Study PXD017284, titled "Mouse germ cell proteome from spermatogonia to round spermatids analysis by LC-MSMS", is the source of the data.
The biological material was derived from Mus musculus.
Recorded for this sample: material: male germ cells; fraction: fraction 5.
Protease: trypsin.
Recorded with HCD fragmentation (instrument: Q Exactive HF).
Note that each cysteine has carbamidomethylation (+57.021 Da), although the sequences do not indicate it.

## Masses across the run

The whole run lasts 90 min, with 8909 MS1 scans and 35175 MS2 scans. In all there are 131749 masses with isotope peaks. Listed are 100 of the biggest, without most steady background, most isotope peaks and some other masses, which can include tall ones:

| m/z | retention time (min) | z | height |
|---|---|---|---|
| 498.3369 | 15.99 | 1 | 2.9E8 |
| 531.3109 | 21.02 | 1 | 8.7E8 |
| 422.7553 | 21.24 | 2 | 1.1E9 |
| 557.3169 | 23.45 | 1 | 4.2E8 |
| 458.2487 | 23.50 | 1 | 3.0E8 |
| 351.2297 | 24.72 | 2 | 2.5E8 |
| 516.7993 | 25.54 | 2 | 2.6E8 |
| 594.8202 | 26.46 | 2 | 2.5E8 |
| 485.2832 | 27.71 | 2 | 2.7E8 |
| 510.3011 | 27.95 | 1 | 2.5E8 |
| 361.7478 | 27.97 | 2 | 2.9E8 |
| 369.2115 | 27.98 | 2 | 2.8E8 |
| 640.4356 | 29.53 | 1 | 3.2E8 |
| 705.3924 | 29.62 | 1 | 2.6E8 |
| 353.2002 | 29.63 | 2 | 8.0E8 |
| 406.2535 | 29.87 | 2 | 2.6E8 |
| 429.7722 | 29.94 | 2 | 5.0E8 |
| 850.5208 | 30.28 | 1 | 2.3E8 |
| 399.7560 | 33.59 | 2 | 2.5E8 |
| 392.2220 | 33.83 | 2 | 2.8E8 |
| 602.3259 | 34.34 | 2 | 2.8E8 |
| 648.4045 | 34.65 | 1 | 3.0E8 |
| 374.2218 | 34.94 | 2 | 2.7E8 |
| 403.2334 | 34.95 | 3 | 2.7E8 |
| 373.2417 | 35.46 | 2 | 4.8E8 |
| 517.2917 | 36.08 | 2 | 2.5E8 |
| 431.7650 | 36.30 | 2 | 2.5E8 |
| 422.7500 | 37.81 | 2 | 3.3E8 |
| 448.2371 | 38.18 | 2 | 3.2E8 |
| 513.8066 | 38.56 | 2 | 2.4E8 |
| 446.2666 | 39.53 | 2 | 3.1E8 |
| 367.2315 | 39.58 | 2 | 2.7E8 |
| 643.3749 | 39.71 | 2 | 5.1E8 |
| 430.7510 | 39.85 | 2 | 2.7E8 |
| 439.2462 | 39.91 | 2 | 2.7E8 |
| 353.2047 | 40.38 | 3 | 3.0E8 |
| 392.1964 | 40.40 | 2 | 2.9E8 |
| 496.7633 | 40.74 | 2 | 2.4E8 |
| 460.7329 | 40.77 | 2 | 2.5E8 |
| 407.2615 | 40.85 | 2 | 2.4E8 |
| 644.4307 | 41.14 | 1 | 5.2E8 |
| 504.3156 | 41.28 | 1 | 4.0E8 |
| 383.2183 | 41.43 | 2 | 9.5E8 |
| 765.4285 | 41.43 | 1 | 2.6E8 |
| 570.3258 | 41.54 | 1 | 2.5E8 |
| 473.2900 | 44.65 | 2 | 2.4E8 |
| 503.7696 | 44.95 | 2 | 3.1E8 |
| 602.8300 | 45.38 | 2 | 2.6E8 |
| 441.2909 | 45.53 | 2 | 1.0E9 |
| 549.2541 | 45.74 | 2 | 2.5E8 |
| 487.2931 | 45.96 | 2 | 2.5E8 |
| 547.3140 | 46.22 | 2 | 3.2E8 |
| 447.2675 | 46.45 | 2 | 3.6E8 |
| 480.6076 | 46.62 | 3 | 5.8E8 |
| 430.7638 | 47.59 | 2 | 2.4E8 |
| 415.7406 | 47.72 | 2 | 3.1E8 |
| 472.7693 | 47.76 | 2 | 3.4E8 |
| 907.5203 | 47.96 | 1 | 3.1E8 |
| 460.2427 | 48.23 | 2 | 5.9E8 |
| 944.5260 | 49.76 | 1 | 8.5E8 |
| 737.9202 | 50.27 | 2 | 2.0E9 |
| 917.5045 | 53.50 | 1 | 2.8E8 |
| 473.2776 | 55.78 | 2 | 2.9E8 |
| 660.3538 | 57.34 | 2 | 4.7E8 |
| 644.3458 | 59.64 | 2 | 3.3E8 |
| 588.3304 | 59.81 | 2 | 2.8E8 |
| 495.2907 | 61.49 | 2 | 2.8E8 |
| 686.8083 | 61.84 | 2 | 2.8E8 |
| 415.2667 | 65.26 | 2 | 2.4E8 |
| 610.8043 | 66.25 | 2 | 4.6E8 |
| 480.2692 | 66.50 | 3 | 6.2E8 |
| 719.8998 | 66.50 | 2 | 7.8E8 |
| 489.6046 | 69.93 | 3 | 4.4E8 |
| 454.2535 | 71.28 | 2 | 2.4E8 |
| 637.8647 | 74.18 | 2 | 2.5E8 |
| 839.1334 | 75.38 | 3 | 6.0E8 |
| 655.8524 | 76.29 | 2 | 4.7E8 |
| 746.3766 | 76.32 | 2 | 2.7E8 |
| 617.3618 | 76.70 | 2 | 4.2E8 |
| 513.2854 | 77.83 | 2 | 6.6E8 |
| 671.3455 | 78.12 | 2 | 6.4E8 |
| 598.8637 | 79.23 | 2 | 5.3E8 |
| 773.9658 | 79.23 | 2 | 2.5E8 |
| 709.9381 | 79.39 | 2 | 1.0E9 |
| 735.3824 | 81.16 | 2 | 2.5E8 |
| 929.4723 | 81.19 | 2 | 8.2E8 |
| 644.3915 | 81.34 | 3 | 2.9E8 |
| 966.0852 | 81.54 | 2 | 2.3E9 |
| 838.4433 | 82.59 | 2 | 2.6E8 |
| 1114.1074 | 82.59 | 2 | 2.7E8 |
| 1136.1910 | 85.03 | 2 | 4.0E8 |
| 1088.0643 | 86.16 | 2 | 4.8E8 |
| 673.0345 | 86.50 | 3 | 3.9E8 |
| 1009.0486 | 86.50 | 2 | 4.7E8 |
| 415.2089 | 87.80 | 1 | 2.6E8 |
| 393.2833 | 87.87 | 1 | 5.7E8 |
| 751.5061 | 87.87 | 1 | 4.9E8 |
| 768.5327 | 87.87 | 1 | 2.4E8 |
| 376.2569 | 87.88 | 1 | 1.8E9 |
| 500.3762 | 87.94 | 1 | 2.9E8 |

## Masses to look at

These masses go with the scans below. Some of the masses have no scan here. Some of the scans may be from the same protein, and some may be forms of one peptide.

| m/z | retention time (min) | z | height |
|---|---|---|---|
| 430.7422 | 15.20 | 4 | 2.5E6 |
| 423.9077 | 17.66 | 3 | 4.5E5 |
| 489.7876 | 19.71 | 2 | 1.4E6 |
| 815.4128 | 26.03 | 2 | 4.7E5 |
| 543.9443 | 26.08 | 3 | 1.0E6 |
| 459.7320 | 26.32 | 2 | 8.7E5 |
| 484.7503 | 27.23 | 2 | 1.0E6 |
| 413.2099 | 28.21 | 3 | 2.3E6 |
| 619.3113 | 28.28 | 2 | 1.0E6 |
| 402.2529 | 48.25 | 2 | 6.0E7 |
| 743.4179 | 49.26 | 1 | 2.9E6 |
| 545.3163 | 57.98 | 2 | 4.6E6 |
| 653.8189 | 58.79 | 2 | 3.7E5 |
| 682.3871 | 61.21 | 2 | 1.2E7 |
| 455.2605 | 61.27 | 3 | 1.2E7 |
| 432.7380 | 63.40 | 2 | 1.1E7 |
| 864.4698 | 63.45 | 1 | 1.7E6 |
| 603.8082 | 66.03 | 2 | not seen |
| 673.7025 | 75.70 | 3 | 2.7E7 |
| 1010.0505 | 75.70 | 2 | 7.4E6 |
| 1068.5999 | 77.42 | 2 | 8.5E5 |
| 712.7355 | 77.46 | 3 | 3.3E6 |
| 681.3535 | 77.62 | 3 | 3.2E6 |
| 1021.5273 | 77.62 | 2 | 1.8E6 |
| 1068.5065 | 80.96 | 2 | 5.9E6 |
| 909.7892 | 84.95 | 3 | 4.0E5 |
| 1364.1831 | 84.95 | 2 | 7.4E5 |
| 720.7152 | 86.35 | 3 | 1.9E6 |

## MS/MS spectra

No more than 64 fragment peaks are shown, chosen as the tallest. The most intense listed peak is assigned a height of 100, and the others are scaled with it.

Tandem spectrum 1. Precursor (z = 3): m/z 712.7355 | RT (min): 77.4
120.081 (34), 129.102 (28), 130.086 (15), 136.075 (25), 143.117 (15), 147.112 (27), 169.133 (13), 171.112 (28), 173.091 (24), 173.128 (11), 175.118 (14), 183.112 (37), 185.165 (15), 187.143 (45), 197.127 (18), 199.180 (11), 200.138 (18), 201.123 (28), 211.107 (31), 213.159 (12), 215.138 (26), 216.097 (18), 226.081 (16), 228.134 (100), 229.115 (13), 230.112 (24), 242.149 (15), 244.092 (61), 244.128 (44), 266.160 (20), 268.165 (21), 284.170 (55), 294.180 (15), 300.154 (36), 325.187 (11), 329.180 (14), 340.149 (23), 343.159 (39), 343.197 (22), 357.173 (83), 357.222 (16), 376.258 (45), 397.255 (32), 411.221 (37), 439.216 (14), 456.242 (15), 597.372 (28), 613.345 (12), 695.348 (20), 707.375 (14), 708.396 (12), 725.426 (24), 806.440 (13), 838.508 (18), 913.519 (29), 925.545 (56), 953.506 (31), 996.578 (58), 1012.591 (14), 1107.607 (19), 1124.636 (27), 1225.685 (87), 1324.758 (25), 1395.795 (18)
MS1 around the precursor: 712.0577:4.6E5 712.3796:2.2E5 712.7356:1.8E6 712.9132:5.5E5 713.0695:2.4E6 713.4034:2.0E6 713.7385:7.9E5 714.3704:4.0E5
Peptide call: INEVLTAAVTQASLQSIIHK
Match confidence: secure, 99%
Peaks accounted for: 129.102: y1-H2O | 130.086: y1-NH3 | 143.117: int AV-CO | 147.112: y1 | 171.112: int AV | 173.091: int TA | 173.128: int VT-CO | 183.112: int VT-H2O | 185.165: int VL-CO | 187.143: int LT-CO | 197.127: int LT-H2O | 200.138: a2 | 201.123: int VT | 211.107: b2-NH3 | 213.159: int VL | 215.138: int LT | 216.097: int QS | 226.081: int NE-H2O | 228.134: b2 | 230.112: int TQ | 242.149: int LQ | 244.092: int NE | 244.128: int TAA | 266.160: y2-H2O | 284.170: y2 | 329.180: a3 | 340.149: b3-NH3 | 343.159: int NEV | 343.197: int TAAV | 357.173: b3 | 397.255: y3 | 439.216: b4-NH3 | 456.242: b4 | 597.372: y5 | 613.345: y11++ | 708.396: y6-NH3 | 725.426: y6 | 838.508: y7 | 925.545: y8 | 996.578: y9 | 1107.607: y10-NH3 | 1124.636: y10 | 1225.685: y11 | 1324.758: y12 | 1395.795: y13

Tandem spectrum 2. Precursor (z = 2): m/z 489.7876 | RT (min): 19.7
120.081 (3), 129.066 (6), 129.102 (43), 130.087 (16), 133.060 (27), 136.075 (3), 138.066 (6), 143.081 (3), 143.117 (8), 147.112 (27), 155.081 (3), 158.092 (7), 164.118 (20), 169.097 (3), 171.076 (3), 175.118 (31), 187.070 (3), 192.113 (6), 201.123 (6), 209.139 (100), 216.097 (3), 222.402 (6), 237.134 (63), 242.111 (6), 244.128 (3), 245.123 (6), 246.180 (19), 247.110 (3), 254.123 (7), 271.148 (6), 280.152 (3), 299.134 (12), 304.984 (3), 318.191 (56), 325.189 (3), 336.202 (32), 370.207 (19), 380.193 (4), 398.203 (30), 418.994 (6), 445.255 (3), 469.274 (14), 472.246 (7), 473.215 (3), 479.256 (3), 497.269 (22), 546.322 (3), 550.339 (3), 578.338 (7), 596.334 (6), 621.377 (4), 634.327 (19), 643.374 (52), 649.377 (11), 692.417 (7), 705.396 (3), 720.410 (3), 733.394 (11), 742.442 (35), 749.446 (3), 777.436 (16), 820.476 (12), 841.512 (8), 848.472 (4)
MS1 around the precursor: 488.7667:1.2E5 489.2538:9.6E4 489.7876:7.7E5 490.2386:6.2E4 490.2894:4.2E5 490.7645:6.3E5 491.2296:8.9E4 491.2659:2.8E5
Peptide call: HVVPGSGVVK
Match confidence: secure, 99%
Peaks accounted for: 129.102: y1-H2O | 130.087: y1-NH3 | 147.112: y1 | 155.081: int PG | 209.139: a2 | 237.134: b2 | 242.111: int PGS | 244.128: int SGV | 246.180: y2 | 280.152: b6-H2O++ | 299.134: int PGSG | 318.191: b3-H2O | 336.202: b3 | 398.203: int PGSGV | 497.269: int PGSGVV | 546.322: y6 | 634.327: b7 | 643.374: y7 | 705.396: a8 | 733.394: b8 | 742.442: y8 | 841.512: y9

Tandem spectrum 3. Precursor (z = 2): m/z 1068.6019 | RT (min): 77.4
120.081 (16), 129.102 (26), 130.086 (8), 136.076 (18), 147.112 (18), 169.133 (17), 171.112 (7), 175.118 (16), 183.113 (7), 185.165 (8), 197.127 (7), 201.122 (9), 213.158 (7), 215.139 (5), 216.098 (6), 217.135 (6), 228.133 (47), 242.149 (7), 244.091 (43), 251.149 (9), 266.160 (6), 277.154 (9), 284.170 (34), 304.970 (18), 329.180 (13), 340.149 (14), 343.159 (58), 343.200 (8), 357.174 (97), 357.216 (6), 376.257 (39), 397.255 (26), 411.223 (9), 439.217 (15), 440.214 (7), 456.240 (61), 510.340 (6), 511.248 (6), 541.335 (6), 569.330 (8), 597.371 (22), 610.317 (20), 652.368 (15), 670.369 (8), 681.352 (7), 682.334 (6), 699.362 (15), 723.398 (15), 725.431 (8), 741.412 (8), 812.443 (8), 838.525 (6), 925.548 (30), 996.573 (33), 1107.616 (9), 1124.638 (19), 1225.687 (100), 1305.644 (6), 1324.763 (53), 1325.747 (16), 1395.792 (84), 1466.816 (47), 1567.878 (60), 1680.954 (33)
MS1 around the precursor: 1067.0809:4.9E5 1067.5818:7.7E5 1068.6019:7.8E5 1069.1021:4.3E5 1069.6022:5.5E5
The same neutral mass as scan 1, in a different charge state and at about the same time. The peaks in common include that scan's y6, y7, y8, y9, y10, y11, y12 and y13.
Peptide call: INEVLTAAVTQASLQSIIHK
Match confidence: secure, 99%
Peaks accounted for: 129.102: y1-H2O | 130.086: y1-NH3 | 147.112: y1 | 171.112: int AV | 183.113: int VT-H2O | 185.165: int VL-CO | 197.127: int LT-H2O | 201.122: int VT | 213.158: int VL | 215.139: int LT | 216.098: int QS | 228.133: b2 | 242.149: int LQ | 244.091: int NE | 251.149: int IH | 266.160: y2-H2O | 284.170: y2 | 329.180: a3 | 340.149: b3-NH3 | 343.159: int NEV | 357.174: b3 | 397.255: y3 | 439.217: b4-NH3 | 456.240: b4 | 510.340: y4 | 541.335: a5 | 569.330: b5 | 597.371: y5 | 652.368: b6-H2O | 670.369: b6 | 723.398: b7-H2O | 725.431: y6 | 741.412: b7 | 812.443: b8 | 838.525: y7 | 925.548: y8 | 996.573: y9 | 1107.616: y10-NH3 | 1124.638: y10 | 1225.687: y11 | 1324.763: y12 | 1395.792: y13 | 1466.816: y14 | 1567.878: y15 | 1680.954: y16

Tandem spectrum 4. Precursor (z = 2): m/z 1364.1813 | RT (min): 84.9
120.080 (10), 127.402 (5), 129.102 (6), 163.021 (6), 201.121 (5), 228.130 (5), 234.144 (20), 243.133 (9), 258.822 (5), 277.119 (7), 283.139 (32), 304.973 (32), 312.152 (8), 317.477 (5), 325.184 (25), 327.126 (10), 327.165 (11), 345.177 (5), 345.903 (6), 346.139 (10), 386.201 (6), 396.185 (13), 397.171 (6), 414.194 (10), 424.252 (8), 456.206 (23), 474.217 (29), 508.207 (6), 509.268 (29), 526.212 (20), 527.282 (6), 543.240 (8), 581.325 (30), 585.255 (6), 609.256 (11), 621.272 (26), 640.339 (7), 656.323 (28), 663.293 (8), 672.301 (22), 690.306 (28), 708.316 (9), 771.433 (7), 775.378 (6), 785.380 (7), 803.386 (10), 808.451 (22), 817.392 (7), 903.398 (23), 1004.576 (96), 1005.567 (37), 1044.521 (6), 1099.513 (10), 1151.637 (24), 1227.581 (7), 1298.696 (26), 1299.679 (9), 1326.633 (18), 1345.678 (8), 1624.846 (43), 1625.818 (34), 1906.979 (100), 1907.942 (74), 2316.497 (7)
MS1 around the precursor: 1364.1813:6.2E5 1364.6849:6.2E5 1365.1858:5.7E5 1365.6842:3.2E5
Peptide call: SGSLEFSIPGQPNDFFPVQVSFISK
Match confidence: probable, 90%
Peaks accounted for: 120.080: immonium F | 129.102: y1-H2O | 201.121: int SL | 234.144: y2 | 243.133: int LE | 277.119: int EF | 283.139: int PGQ | 325.184: int PVQ | 327.126: int PND | 327.165: b4-H2O | 345.177: b4 | 424.252: int PVQV | 456.206: b5-H2O | 474.217: b5 | 581.325: y5 | 609.256: int PGQPND | 690.306: b7-H2O | 708.316: b7 | 803.386: b8-H2O | 808.451: y7 | 1004.576: y9 | 1151.637: y10 | 1298.696: y11 | 1624.846: y14 | 1906.979: y17

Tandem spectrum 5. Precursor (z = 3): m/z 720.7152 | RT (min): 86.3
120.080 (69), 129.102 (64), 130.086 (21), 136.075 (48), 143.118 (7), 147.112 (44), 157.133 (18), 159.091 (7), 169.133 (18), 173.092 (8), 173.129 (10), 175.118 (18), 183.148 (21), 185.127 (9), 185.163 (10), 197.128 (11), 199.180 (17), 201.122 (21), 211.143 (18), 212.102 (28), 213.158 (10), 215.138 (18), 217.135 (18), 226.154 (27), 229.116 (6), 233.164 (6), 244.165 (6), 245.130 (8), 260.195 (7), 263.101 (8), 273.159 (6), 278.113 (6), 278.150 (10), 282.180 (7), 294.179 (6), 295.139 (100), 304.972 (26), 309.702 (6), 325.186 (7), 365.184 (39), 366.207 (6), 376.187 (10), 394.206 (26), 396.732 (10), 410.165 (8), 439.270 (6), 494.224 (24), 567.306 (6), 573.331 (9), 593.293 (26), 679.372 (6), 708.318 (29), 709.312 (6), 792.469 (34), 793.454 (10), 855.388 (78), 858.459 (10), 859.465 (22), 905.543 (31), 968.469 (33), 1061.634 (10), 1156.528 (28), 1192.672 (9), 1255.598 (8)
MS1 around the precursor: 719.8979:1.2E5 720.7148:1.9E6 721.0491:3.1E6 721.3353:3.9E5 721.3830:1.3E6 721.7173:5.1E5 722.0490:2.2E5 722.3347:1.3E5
Peptide call: LPKPVQELVGMIFDVESMK
Match confidence: secure, 99%
Peaks accounted for: 120.080: immonium F | 129.102: y1-H2O | 130.086: y1-NH3 | 147.112: y1 | 169.133: int PV-CO | 183.148: a2 | 185.163: int LV-CO | 197.128: int PV | 201.122: int VE-CO | 211.143: b2 | 213.158: int LV | 217.135: int MI-CO | 226.154: int PK | 229.116: int VE | 245.130: int MI | 263.101: int FD | 278.150: y2 | 325.186: int PVQ | 365.184: y3 | 376.187: int IFD | 396.732: b7++ | 494.224: y4 | 593.293: y5 | 679.372: int PKPVQE | 708.318: y6 | 792.469: b7 | 855.388: y7 | 905.543: b8 | 968.469: y8 | 1061.634: b10 | 1156.528: y10 | 1192.672: b11 | 1255.598: y11

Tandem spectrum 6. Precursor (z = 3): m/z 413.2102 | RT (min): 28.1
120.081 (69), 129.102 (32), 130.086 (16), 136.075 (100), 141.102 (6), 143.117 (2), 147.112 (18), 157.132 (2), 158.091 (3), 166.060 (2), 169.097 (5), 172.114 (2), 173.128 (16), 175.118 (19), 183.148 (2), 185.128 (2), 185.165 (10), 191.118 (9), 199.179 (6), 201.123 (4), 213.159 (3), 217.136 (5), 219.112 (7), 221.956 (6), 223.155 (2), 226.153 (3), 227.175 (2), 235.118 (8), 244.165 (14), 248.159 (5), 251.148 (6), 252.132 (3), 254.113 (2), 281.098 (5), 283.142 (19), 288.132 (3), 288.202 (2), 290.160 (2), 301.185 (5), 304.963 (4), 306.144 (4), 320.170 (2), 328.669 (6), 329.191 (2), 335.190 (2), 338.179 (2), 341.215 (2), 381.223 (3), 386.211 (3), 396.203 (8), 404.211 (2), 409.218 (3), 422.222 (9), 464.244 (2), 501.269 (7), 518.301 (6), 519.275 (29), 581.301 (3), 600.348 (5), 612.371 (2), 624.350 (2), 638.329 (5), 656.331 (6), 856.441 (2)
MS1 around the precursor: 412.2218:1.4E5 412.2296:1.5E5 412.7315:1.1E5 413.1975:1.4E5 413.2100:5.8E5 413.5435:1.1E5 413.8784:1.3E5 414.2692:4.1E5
Peptide call: YFASIHPSSTK
Match confidence: secure, 99%
Peaks accounted for: 120.081: immonium F | 129.102: y1-H2O | 130.086: y1-NH3 | 136.075: immonium Y | 147.112: y1 | 173.128: int SI-CO | 191.118: int FA-CO | 201.123: int SI | 219.112: int FA | 223.155: int IH-CO | 235.118: int HP | 248.159: y2 | 251.148: int IH | 283.142: a2 | 288.132: int FAS-H2O | 306.144: int FAS | 320.170: int SIH-H2O | 328.669: y6++ | 335.190: y3 | 338.179: int SIH | 404.211: y4-H2O | 409.218: int ASIH | 422.222: y4 | 464.244: y9++ | 519.275: y5 | 656.331: y6 | 856.441: y8

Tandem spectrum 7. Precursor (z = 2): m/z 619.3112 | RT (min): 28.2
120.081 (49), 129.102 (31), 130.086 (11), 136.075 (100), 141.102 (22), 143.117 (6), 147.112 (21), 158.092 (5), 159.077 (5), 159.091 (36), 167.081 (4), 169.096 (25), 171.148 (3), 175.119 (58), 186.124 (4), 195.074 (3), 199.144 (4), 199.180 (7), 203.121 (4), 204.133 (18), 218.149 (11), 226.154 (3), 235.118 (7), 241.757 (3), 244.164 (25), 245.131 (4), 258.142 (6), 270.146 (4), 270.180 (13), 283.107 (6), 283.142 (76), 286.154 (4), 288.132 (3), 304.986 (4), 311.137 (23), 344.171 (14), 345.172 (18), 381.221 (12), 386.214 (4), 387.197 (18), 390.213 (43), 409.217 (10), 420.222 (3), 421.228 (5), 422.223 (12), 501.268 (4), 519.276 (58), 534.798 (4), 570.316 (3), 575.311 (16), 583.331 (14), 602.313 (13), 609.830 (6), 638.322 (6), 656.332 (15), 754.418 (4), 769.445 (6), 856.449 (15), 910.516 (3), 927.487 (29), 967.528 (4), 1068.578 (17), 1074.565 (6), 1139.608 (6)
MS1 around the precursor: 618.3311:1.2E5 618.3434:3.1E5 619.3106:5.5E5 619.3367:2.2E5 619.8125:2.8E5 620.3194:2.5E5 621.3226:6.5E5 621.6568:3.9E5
Same neutral mass as scan 6, at another charge and at about the same time. The peaks in common include that scan's y1, y4, y5, y6 and y8.
Peptide call: YFASIHPSSTK
Match confidence: secure, 99%
Peaks accounted for: 120.081: immonium F | 129.102: y1-H2O | 130.086: y1-NH3 | 136.075: immonium Y | 147.112: y1 | 159.077: int AS | 235.118: int HP | 283.142: a2 | 311.137: b2 | 409.217: int ASIH | 422.223: y4 | 501.268: y5-H2O | 519.276: y5 | 638.322: y6-H2O | 656.332: y6 | 856.449: y8 | 927.487: y9

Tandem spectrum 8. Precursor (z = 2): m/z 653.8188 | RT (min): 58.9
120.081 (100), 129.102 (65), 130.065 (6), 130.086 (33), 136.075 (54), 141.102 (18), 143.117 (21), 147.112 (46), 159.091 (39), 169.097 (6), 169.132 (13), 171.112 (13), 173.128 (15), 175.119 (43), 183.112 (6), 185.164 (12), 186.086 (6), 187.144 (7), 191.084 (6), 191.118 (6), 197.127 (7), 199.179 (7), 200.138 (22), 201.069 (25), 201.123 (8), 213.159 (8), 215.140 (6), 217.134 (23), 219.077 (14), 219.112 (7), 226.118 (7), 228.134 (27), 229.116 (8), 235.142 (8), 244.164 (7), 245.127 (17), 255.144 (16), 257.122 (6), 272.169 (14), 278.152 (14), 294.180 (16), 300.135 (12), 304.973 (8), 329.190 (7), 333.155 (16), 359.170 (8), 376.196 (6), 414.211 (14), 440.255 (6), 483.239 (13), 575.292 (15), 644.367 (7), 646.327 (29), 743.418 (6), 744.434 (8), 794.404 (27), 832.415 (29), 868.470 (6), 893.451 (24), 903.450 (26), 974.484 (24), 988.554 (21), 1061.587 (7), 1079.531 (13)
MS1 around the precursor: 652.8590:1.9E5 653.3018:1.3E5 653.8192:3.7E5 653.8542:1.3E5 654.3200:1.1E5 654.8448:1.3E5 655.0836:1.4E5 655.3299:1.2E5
Peptide call: FGQAAWATAMPR
Match confidence: secure, 99%
Peaks accounted for: 120.081: immonium F | 159.091: immonium W | 175.119: y1 | 255.144: y2-NH3 | 257.122: int GQA | 272.169: y2 | 300.135: int AMP | 333.155: b3 | 359.170: int WAT | 575.292: y5 | 646.327: y6 | 832.415: y7 | 903.450: y8 | 974.484: y9

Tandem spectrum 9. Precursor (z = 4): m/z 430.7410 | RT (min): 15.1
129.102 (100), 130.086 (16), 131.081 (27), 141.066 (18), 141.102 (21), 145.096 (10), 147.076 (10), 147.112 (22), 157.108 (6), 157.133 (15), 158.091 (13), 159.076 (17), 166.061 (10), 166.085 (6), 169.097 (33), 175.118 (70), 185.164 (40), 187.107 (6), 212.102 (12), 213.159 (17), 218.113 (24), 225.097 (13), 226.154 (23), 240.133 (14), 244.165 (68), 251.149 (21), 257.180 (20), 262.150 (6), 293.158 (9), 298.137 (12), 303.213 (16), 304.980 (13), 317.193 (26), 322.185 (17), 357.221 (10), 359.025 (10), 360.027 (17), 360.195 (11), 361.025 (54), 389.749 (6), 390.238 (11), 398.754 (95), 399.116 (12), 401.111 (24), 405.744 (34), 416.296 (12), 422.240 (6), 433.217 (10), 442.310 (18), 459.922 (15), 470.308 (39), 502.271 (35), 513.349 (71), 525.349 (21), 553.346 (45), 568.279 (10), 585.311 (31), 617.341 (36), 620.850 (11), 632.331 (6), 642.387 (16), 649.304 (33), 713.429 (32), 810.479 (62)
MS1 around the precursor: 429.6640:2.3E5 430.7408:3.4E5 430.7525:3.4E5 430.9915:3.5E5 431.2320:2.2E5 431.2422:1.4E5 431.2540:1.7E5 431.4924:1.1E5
Peptide call: GTALHSSQKPAEPIKR
Match confidence: secure, 99%
Peaks accounted for: 131.081: a2 | 141.066: b2-H2O | 157.108: y1-H2O | 158.091: y1-NH3 | 159.076: b2 | 175.118: y1 | 212.102: b3-H2O | 257.180: y4++ | 298.137: int PAE | 303.213: y2 | 322.185: int ALH | 357.221: y6++ | 360.195: b11+++ | 405.744: y7++ | 416.296: y3 | 459.922: y12+++ | 513.349: y4 | 620.850: y11++ | 642.387: y5 | 713.429: y6 | 810.479: y7

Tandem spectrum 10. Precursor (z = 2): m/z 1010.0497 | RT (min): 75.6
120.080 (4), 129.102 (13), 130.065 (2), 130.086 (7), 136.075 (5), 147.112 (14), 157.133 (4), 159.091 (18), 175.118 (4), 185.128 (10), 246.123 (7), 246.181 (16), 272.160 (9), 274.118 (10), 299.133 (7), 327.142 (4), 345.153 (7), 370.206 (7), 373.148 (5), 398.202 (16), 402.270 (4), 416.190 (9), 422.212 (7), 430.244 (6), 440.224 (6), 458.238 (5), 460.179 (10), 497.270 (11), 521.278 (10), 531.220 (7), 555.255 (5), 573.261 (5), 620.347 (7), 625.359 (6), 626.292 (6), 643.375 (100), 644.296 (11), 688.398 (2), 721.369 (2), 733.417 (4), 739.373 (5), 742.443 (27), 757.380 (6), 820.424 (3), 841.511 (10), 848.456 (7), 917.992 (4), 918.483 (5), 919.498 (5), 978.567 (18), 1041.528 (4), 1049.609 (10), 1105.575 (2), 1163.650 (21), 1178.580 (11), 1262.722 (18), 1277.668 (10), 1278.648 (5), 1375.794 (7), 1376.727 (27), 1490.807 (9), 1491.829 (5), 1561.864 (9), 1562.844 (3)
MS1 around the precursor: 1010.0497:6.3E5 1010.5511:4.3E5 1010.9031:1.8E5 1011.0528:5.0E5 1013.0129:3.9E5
Against scan 2, the neutral mass is about 1040.52 Da heavier. Recurring here: scan 2's y1, y2, y7, y8 and y9. Shifted by that mass: scan 2's b2 to 1277.668 (b12 here), b3 to 1376.727 (b13 here).
Peptide call: IASWADIVNAHVVPGSGVVK
Match confidence: secure, 99%
Peaks accounted for: 129.102: y1-H2O | 130.086: y1-NH3 | 147.112: y1 | 157.133: a2 | 159.091: immonium W | 185.128: b2 | 246.123: int SW-CO | 246.181: y2 | 272.160: b3 | 274.118: int SW | 299.133: int PGSG | 327.142: int ASW-H2O | 345.153: int ASW | 373.148: int WAD | 398.202: int PGSGV | 402.270: y4 | 416.190: int ASWA | 422.212: int VNAH | 430.244: a4 | 440.224: b4-H2O | 458.238: b4 | 460.179: int SWAD | 497.270: int PGSGVV | 625.359: y7-H2O | 626.292: b6-H2O | 643.375: y7 | 644.296: b6 | 688.398: y14++ | 739.373: b7-H2O | 742.443: y8 | 757.380: b7 | 841.511: y9 | 917.992: y18++ | 978.567: y10 | 1041.528: b10 | 1049.609: y11 | 1163.650: y12 | 1178.580: b11 | 1262.722: y13 | 1277.668: b12 | 1375.794: y14 | 1376.727: b13 | 1561.864: y16

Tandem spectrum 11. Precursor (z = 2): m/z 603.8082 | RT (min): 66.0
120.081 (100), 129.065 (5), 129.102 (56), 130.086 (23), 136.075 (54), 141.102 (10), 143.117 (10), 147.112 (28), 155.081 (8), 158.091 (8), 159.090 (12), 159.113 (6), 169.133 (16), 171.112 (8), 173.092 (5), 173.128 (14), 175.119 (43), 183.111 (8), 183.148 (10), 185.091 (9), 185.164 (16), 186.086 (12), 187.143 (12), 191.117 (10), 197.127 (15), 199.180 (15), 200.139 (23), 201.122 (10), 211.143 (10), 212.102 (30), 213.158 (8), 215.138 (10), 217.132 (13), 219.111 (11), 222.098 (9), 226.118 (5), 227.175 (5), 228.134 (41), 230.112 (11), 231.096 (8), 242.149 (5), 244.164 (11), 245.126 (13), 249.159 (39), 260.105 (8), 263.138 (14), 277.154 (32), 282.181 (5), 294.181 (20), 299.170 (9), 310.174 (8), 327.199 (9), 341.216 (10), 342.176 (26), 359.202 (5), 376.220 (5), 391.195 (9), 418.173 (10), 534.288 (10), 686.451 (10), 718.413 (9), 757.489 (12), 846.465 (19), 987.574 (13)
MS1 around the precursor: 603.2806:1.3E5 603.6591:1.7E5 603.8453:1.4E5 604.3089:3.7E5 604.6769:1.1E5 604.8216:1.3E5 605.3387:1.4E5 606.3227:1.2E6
Peptide call: [+43.0058]-SVMGALASQATK
Match confidence: uncertain, 40%
Peaks accounted for: 129.102: y1-H2O | 130.086: y1-NH3 | 147.112: y1 | 212.102: b2-H2O | 230.112: b2 | 418.173: b4 | 534.288: y5 | 718.413: y7 | 846.465: y9

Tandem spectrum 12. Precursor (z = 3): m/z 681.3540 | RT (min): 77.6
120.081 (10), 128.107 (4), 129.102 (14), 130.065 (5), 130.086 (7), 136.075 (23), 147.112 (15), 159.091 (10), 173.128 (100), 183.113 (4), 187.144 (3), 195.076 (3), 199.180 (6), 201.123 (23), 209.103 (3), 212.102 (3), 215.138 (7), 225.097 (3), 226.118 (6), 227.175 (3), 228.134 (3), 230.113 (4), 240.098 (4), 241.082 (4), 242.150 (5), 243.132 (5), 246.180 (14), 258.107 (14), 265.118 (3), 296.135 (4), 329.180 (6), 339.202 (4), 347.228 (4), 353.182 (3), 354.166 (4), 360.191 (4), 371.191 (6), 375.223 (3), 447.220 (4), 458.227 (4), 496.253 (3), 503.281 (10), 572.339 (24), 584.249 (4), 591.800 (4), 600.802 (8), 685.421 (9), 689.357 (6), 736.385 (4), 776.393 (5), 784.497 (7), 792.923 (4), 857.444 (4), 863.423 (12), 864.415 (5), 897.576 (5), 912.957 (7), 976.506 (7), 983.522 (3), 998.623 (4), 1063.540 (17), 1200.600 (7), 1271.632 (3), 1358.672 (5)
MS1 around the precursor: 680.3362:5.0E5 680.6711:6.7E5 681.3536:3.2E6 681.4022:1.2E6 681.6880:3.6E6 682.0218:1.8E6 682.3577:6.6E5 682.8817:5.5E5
Peptide call: SLQELLSAHSLSSWGAEVK
Match confidence: secure, 99%
Peaks accounted for: 129.102: y1-H2O | 130.086: y1-NH3 | 147.112: y1 | 159.091: immonium W | 173.128: a2 | 183.113: b2-H2O | 199.180: int LL-CO | 201.123: b2 | 209.103: int AH | 215.138: int EL-CO | 225.097: int HS | 227.175: int LL | 230.113: int QE-CO | 240.098: int QE-H2O | 242.150: int LQ | 243.132: int EL | 246.180: y2 | 258.107: int QE | 296.135: int SAH | 329.180: b3 | 353.182: int LQE-H2O | 371.191: int LQE | 375.223: y3 | 458.227: b4 | 503.281: y5 | 591.800: y11-H2O++ | 600.802: y11++ | 689.357: y6 | 736.385: y14++ | 776.393: y7 | 792.923: y15++ | 857.444: y16++ | 863.423: y8 | 912.957: y17-NH3++ | 976.506: y9 | 1063.540: y10 | 1200.600: y11 | 1271.632: y12 | 1358.672: y13

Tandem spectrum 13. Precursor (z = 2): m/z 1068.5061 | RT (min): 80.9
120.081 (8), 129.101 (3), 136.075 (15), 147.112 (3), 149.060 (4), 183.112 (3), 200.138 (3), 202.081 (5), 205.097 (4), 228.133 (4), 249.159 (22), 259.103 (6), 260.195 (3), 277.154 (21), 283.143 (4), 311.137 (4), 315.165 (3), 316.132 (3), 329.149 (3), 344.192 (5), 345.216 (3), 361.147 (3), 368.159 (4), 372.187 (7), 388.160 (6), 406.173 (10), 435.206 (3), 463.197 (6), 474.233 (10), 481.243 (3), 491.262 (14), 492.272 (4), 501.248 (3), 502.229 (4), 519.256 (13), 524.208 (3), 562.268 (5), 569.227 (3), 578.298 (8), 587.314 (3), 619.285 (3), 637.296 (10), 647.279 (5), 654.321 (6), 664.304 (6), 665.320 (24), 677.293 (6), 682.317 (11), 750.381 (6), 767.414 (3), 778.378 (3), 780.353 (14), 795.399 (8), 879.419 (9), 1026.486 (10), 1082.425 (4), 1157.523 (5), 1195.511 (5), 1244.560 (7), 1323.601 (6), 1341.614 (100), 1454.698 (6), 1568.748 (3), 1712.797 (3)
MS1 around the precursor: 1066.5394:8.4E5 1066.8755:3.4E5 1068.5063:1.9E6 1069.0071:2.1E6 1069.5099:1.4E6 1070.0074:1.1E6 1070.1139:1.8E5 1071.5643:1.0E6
Peptide call: IYFGSNIPSMFVDSSCALK
Match confidence: secure, 99%
Peaks accounted for: 120.081: immonium F | 129.101: y1-H2O | 136.075: immonium Y | 147.112: y1 | 200.138: int NI-CO | 202.081: int SN | 205.097: int FG | 228.133: int NI | 249.159: a2 | 259.103: int GSN | 260.195: y2 | 277.154: b2 | 283.143: int YF-CO | 311.137: int YF | 315.165: int SNI | 316.132: int PSM | 368.159: int YFG | 372.187: int GSNI | 406.173: int FGSN | 463.197: int PSMF | 474.233: y4-NH3 | 481.243: b4 | 491.262: y4 | 562.268: int PSMFV | 578.298: y5 | 654.321: a6 | 664.304: b6-H2O | 665.320: y6 | 677.293: int PSMFVD | 682.317: b6 | 778.378: b7-NH3 | 780.353: y7 | 795.399: b7 | 879.419: y8 | 1026.486: y9 | 1157.523: y10 | 1244.560: y11 | 1323.601: y12-H2O | 1341.614: y12 | 1454.698: y13 | 1568.748: y14 | 1712.797: y16

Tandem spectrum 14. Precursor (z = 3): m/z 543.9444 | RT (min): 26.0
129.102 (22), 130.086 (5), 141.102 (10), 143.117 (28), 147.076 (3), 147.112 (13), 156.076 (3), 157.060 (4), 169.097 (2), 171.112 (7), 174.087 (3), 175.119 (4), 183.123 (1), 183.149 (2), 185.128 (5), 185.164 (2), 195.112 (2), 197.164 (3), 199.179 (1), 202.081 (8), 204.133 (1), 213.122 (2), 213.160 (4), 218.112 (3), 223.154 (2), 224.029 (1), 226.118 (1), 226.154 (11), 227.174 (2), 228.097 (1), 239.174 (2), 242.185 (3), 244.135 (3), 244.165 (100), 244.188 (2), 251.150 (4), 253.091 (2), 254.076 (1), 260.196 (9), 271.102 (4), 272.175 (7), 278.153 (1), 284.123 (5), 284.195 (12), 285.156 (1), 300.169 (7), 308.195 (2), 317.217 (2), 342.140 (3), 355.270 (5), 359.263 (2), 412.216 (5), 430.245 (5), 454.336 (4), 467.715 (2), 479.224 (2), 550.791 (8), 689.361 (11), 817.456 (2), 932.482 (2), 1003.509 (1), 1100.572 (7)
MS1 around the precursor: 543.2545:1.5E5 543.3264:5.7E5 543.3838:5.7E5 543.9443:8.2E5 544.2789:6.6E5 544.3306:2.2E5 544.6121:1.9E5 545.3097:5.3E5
Peptide call: AVNSSAPADKPLSNMK
Match confidence: secure, 99%
Peaks accounted for: 129.102: y1-H2O | 130.086: y1-NH3 | 143.117: a2 | 147.112: y1 | 171.112: b2 | 278.153: y2 | 284.123: int PAD | 285.156: b3 | 412.216: int PADK | 479.224: y4 | 550.791: y10++ | 689.361: y6 | 817.456: y7 | 932.482: y8 | 1003.509: y9 | 1100.572: y10

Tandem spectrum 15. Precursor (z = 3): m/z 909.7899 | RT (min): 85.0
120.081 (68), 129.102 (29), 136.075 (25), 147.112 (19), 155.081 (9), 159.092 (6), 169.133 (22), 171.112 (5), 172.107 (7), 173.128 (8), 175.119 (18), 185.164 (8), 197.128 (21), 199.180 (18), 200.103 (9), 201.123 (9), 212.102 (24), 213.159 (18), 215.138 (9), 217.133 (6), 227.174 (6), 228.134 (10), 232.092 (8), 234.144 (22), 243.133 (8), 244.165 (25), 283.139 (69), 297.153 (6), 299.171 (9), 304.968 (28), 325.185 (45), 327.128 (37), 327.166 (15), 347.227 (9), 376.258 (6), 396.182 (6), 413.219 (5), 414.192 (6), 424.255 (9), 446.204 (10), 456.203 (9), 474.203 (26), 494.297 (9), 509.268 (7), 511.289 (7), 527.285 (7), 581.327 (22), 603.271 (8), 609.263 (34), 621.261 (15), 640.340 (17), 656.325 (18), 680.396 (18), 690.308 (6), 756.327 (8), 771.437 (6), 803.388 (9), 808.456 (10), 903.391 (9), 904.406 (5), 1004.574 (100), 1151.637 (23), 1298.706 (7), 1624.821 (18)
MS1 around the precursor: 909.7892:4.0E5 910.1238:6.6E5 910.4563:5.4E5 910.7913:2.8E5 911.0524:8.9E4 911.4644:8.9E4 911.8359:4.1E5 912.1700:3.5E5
The same neutral mass as scan 4, at another charge and at about the same time. Recurring here: scan 4's y2, y5, y7, y9, y10, y11 and y14.
Peptide call: SGSLEFSIPGQPNDFFPVQVSFISK
Match confidence: secure, 99%
Peaks accounted for: 120.081: immonium F | 129.102: y1-H2O | 147.112: y1 | 232.092: b3 | 234.144: y2 | 283.139: int PGQ | 325.185: int PVQ | 327.128: int PND | 327.166: b4-H2O | 347.227: y3 | 424.255: int PVQV | 456.203: b5-H2O | 494.297: y4 | 581.327: y5 | 603.271: b6-H2O | 609.263: int PGQPND | 621.261: int PNDFF | 680.396: y6 | 690.308: b7-H2O | 803.388: b8-H2O | 808.456: y7 | 1004.574: y9 | 1151.637: y10 | 1298.706: y11 | 1624.821: y14

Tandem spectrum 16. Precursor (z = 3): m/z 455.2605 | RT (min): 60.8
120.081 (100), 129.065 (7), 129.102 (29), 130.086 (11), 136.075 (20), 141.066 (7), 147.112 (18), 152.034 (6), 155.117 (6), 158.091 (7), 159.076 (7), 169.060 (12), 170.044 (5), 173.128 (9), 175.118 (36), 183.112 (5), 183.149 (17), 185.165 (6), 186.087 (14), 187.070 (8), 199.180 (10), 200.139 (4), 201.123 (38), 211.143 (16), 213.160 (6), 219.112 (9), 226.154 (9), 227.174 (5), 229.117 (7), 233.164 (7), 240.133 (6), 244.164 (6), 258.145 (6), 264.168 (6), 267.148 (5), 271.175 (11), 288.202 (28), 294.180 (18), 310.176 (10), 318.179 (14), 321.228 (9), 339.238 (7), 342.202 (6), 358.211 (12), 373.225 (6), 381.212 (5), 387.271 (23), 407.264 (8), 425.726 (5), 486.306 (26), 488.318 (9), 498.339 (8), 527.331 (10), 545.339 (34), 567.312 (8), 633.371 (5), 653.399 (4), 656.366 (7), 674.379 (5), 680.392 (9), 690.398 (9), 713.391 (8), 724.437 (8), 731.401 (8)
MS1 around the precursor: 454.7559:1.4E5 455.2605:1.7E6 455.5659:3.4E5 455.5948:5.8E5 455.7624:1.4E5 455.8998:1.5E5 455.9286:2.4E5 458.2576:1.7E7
Peptide call: KPLFFGEGTVLR
Match confidence: secure, 99%
Peaks accounted for: 120.081: immonium F | 141.066: int GT-H2O | 158.091: y1-NH3 | 159.076: int GT | 169.060: int GE-H2O | 173.128: int TV-CO | 175.118: y1 | 183.112: int TV-H2O | 183.149: int PL-CO | 185.165: int VL-CO | 187.070: int GE | 201.123: int TV | 211.143: int PL | 213.160: int VL | 226.154: b2 | 240.133: int GTV-H2O | 258.145: int GTV | 264.168: y5-H2O++ | 271.175: y2-NH3 | 288.202: y2 | 321.228: b3-H2O | 339.238: b3 | 358.211: int PLF | 387.271: y3 | 486.306: b4 | 488.318: y4 | 527.331: y5-H2O | 545.339: y5 | 633.371: b5 | 656.366: y6-H2O | 674.379: y6 | 690.398: b6 | 713.391: y7-H2O | 731.401: y7

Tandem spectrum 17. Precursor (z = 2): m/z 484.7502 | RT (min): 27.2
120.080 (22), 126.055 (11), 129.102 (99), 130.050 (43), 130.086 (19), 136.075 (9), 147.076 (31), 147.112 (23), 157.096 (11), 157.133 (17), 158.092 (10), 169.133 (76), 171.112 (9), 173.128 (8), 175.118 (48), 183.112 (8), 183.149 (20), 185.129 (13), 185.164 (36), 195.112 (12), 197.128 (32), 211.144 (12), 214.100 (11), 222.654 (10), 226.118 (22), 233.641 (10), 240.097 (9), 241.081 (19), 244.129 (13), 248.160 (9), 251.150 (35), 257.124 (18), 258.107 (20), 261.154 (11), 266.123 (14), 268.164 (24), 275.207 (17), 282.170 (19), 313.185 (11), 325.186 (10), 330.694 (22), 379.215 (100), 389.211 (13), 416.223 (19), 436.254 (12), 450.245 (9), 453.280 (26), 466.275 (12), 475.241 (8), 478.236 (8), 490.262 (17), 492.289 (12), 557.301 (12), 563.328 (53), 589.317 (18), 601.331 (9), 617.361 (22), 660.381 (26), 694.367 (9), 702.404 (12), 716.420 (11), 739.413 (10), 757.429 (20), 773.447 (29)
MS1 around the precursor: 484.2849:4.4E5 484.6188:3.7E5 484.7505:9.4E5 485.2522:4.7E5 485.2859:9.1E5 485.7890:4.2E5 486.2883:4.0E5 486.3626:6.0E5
Peptide call: unknown

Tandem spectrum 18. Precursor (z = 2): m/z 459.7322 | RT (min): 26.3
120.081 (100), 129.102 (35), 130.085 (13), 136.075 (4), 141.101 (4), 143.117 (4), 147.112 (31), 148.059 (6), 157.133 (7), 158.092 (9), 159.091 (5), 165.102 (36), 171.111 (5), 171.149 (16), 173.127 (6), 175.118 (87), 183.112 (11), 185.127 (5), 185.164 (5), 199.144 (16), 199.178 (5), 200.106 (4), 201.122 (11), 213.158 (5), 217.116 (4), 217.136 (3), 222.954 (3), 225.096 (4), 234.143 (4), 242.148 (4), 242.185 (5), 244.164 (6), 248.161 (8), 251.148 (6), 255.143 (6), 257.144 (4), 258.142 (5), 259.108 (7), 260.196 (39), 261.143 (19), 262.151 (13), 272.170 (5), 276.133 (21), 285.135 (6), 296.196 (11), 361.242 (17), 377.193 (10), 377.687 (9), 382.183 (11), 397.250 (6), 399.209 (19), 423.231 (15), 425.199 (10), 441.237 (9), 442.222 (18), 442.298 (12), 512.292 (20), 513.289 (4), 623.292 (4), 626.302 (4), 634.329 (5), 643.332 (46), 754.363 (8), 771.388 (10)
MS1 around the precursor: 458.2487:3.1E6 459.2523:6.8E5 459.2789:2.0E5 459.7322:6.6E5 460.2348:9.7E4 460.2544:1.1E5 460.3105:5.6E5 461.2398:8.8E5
Peptide call: FQMLHSR
Match confidence: secure, 99%
Peaks accounted for: 120.081: immonium F | 158.092: y1-NH3 | 175.118: y1 | 225.096: int HS | 251.148: int LH | 259.108: b2-NH3 | 262.151: y2 | 276.133: b2 | 377.193: y6-H2O++ | 377.687: y6-NH3++ | 382.183: y3-NH3 | 399.209: y3 | 512.292: y4 | 626.302: y5-NH3 | 643.332: y5 | 754.363: y6-NH3 | 771.388: y6

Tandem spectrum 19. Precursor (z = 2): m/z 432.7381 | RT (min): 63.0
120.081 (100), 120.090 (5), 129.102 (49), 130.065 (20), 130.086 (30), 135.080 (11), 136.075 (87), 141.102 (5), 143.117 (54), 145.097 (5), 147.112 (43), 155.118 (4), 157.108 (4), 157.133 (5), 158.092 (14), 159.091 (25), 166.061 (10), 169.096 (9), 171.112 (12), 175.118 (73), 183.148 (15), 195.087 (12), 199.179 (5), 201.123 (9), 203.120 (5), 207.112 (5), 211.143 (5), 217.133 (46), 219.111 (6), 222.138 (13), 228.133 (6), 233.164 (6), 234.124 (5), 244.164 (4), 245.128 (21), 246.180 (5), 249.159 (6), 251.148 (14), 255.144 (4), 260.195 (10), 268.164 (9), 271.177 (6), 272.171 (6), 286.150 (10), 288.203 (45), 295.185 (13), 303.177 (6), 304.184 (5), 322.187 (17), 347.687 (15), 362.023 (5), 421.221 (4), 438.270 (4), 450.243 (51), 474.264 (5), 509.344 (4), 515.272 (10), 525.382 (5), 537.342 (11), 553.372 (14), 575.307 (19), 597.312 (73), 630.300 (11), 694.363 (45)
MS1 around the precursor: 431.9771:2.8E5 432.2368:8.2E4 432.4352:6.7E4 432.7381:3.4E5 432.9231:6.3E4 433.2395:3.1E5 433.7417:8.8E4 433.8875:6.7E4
Peptide call: GLPFFQR
Match confidence: secure, 98%
Peaks accounted for: 120.081: immonium F | 143.117: a2 | 157.108: y1-H2O | 158.092: y1-NH3 | 171.112: b2 | 175.118: y1 | 268.164: b3 | 286.150: y2-NH3 | 303.177: y2 | 347.687: y5++ | 450.243: y3 | 597.312: y4 | 694.363: y5

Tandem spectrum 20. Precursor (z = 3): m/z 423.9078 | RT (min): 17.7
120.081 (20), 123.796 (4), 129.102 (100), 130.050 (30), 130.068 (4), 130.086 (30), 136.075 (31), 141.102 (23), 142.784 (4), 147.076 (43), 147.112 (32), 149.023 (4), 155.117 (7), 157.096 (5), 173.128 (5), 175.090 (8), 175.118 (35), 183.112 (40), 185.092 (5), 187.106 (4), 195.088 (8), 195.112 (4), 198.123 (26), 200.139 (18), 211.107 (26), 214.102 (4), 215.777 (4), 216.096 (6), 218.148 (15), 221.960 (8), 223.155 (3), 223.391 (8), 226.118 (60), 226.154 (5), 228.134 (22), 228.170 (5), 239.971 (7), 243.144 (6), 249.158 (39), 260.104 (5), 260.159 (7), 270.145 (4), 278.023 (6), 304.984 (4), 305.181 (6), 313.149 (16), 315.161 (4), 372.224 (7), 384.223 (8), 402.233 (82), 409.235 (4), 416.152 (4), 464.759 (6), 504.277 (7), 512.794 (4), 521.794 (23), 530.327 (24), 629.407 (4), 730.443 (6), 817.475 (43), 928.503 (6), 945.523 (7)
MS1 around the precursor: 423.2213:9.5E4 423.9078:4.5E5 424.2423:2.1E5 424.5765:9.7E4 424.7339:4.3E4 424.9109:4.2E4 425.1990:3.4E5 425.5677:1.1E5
Peptide call: INPQSTVKPSAK
Match confidence: secure, 99%
Peaks accounted for: 129.102: y1-H2O | 130.086: y1-NH3 | 147.112: y1 | 200.139: a2 | 211.107: b2-NH3 | 218.148: y2 | 228.134: b2 | 305.181: y3 | 313.149: int PQS | 384.223: y4-H2O | 402.233: y4 | 464.759: y9-NH3++ | 512.794: y10-H2O++ | 521.794: y10++ | 530.327: y5 | 730.443: y7 | 817.475: y8 | 928.503: y9-NH3 | 945.523: y9

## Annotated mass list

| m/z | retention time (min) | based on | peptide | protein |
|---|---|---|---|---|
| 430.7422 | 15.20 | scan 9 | GTALHSSQKPAEPIKR | Stk25 |
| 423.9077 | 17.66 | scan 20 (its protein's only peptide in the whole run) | INPQSTVKPSAK | Cops7a (rests on one peptide) |
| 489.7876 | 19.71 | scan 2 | HVVPGSGVVK | Umps |
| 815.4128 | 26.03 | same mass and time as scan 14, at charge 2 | AVNSSAPADKPLSNMK | Parp1 |
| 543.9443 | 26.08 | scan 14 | AVNSSAPADKPLSNMK | Parp1 |
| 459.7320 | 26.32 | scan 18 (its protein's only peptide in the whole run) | FQMLHSR | Cep135 (rests on one peptide) |
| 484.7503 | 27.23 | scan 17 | no label | - |
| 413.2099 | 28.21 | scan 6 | YFASIHPSSTK | Ppp4r1 |
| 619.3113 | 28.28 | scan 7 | YFASIHPSSTK | Ppp4r1 |
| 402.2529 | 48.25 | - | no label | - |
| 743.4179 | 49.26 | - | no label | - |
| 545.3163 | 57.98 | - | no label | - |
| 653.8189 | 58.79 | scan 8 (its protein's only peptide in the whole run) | FGQAAWATAMPR | Whamm (rests on one peptide) |
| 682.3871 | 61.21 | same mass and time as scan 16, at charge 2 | KPLFFGEGTVLR | Nt5c2 |
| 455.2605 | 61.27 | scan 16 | KPLFFGEGTVLR | Nt5c2 |
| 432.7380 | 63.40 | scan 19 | GLPFFQR | Kif11 |
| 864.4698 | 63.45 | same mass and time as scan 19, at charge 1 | GLPFFQR | Kif11 |
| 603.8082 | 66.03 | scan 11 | [+43.0058]-SVMGALASQATK (only a guess) | Psmd4, if the peptide is right |
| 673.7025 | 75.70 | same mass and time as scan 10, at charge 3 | IASWADIVNAHVVPGSGVVK | Umps |
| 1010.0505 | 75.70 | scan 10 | IASWADIVNAHVVPGSGVVK | Umps |
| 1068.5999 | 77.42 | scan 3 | INEVLTAAVTQASLQSIIHK | Wac |
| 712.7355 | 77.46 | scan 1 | INEVLTAAVTQASLQSIIHK | Wac |
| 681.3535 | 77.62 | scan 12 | SLQELLSAHSLSSWGAEVK | Parp1 |
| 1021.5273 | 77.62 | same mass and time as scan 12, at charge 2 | SLQELLSAHSLSSWGAEVK | Parp1 |
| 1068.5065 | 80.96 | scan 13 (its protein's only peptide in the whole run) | IYFGSNIPSMFVDSSCALK | Erlin1 (rests on one peptide) |
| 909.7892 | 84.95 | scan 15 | SGSLEFSIPGQPNDFFPVQVSFISK | Arcn1 |
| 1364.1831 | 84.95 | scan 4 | SGSLEFSIPGQPNDFFPVQVSFISK | Arcn1 |
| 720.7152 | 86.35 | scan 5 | LPKPVQELVGMIFDVESMK | Parp1 |

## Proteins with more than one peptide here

- Scans 2 and 10: 2 peptides of Uridine 5'-monophosphate synthase (Umps, P13439). These scans cover residues 333-352 of its 481 residues.
- Scans 5, 12 and 14: 3 peptides of Poly [ADP-ribose] polymerase (Parp1, Q921K2). These scans cover residues 380-395, 469-487 and 665-683 of its 1014 residues.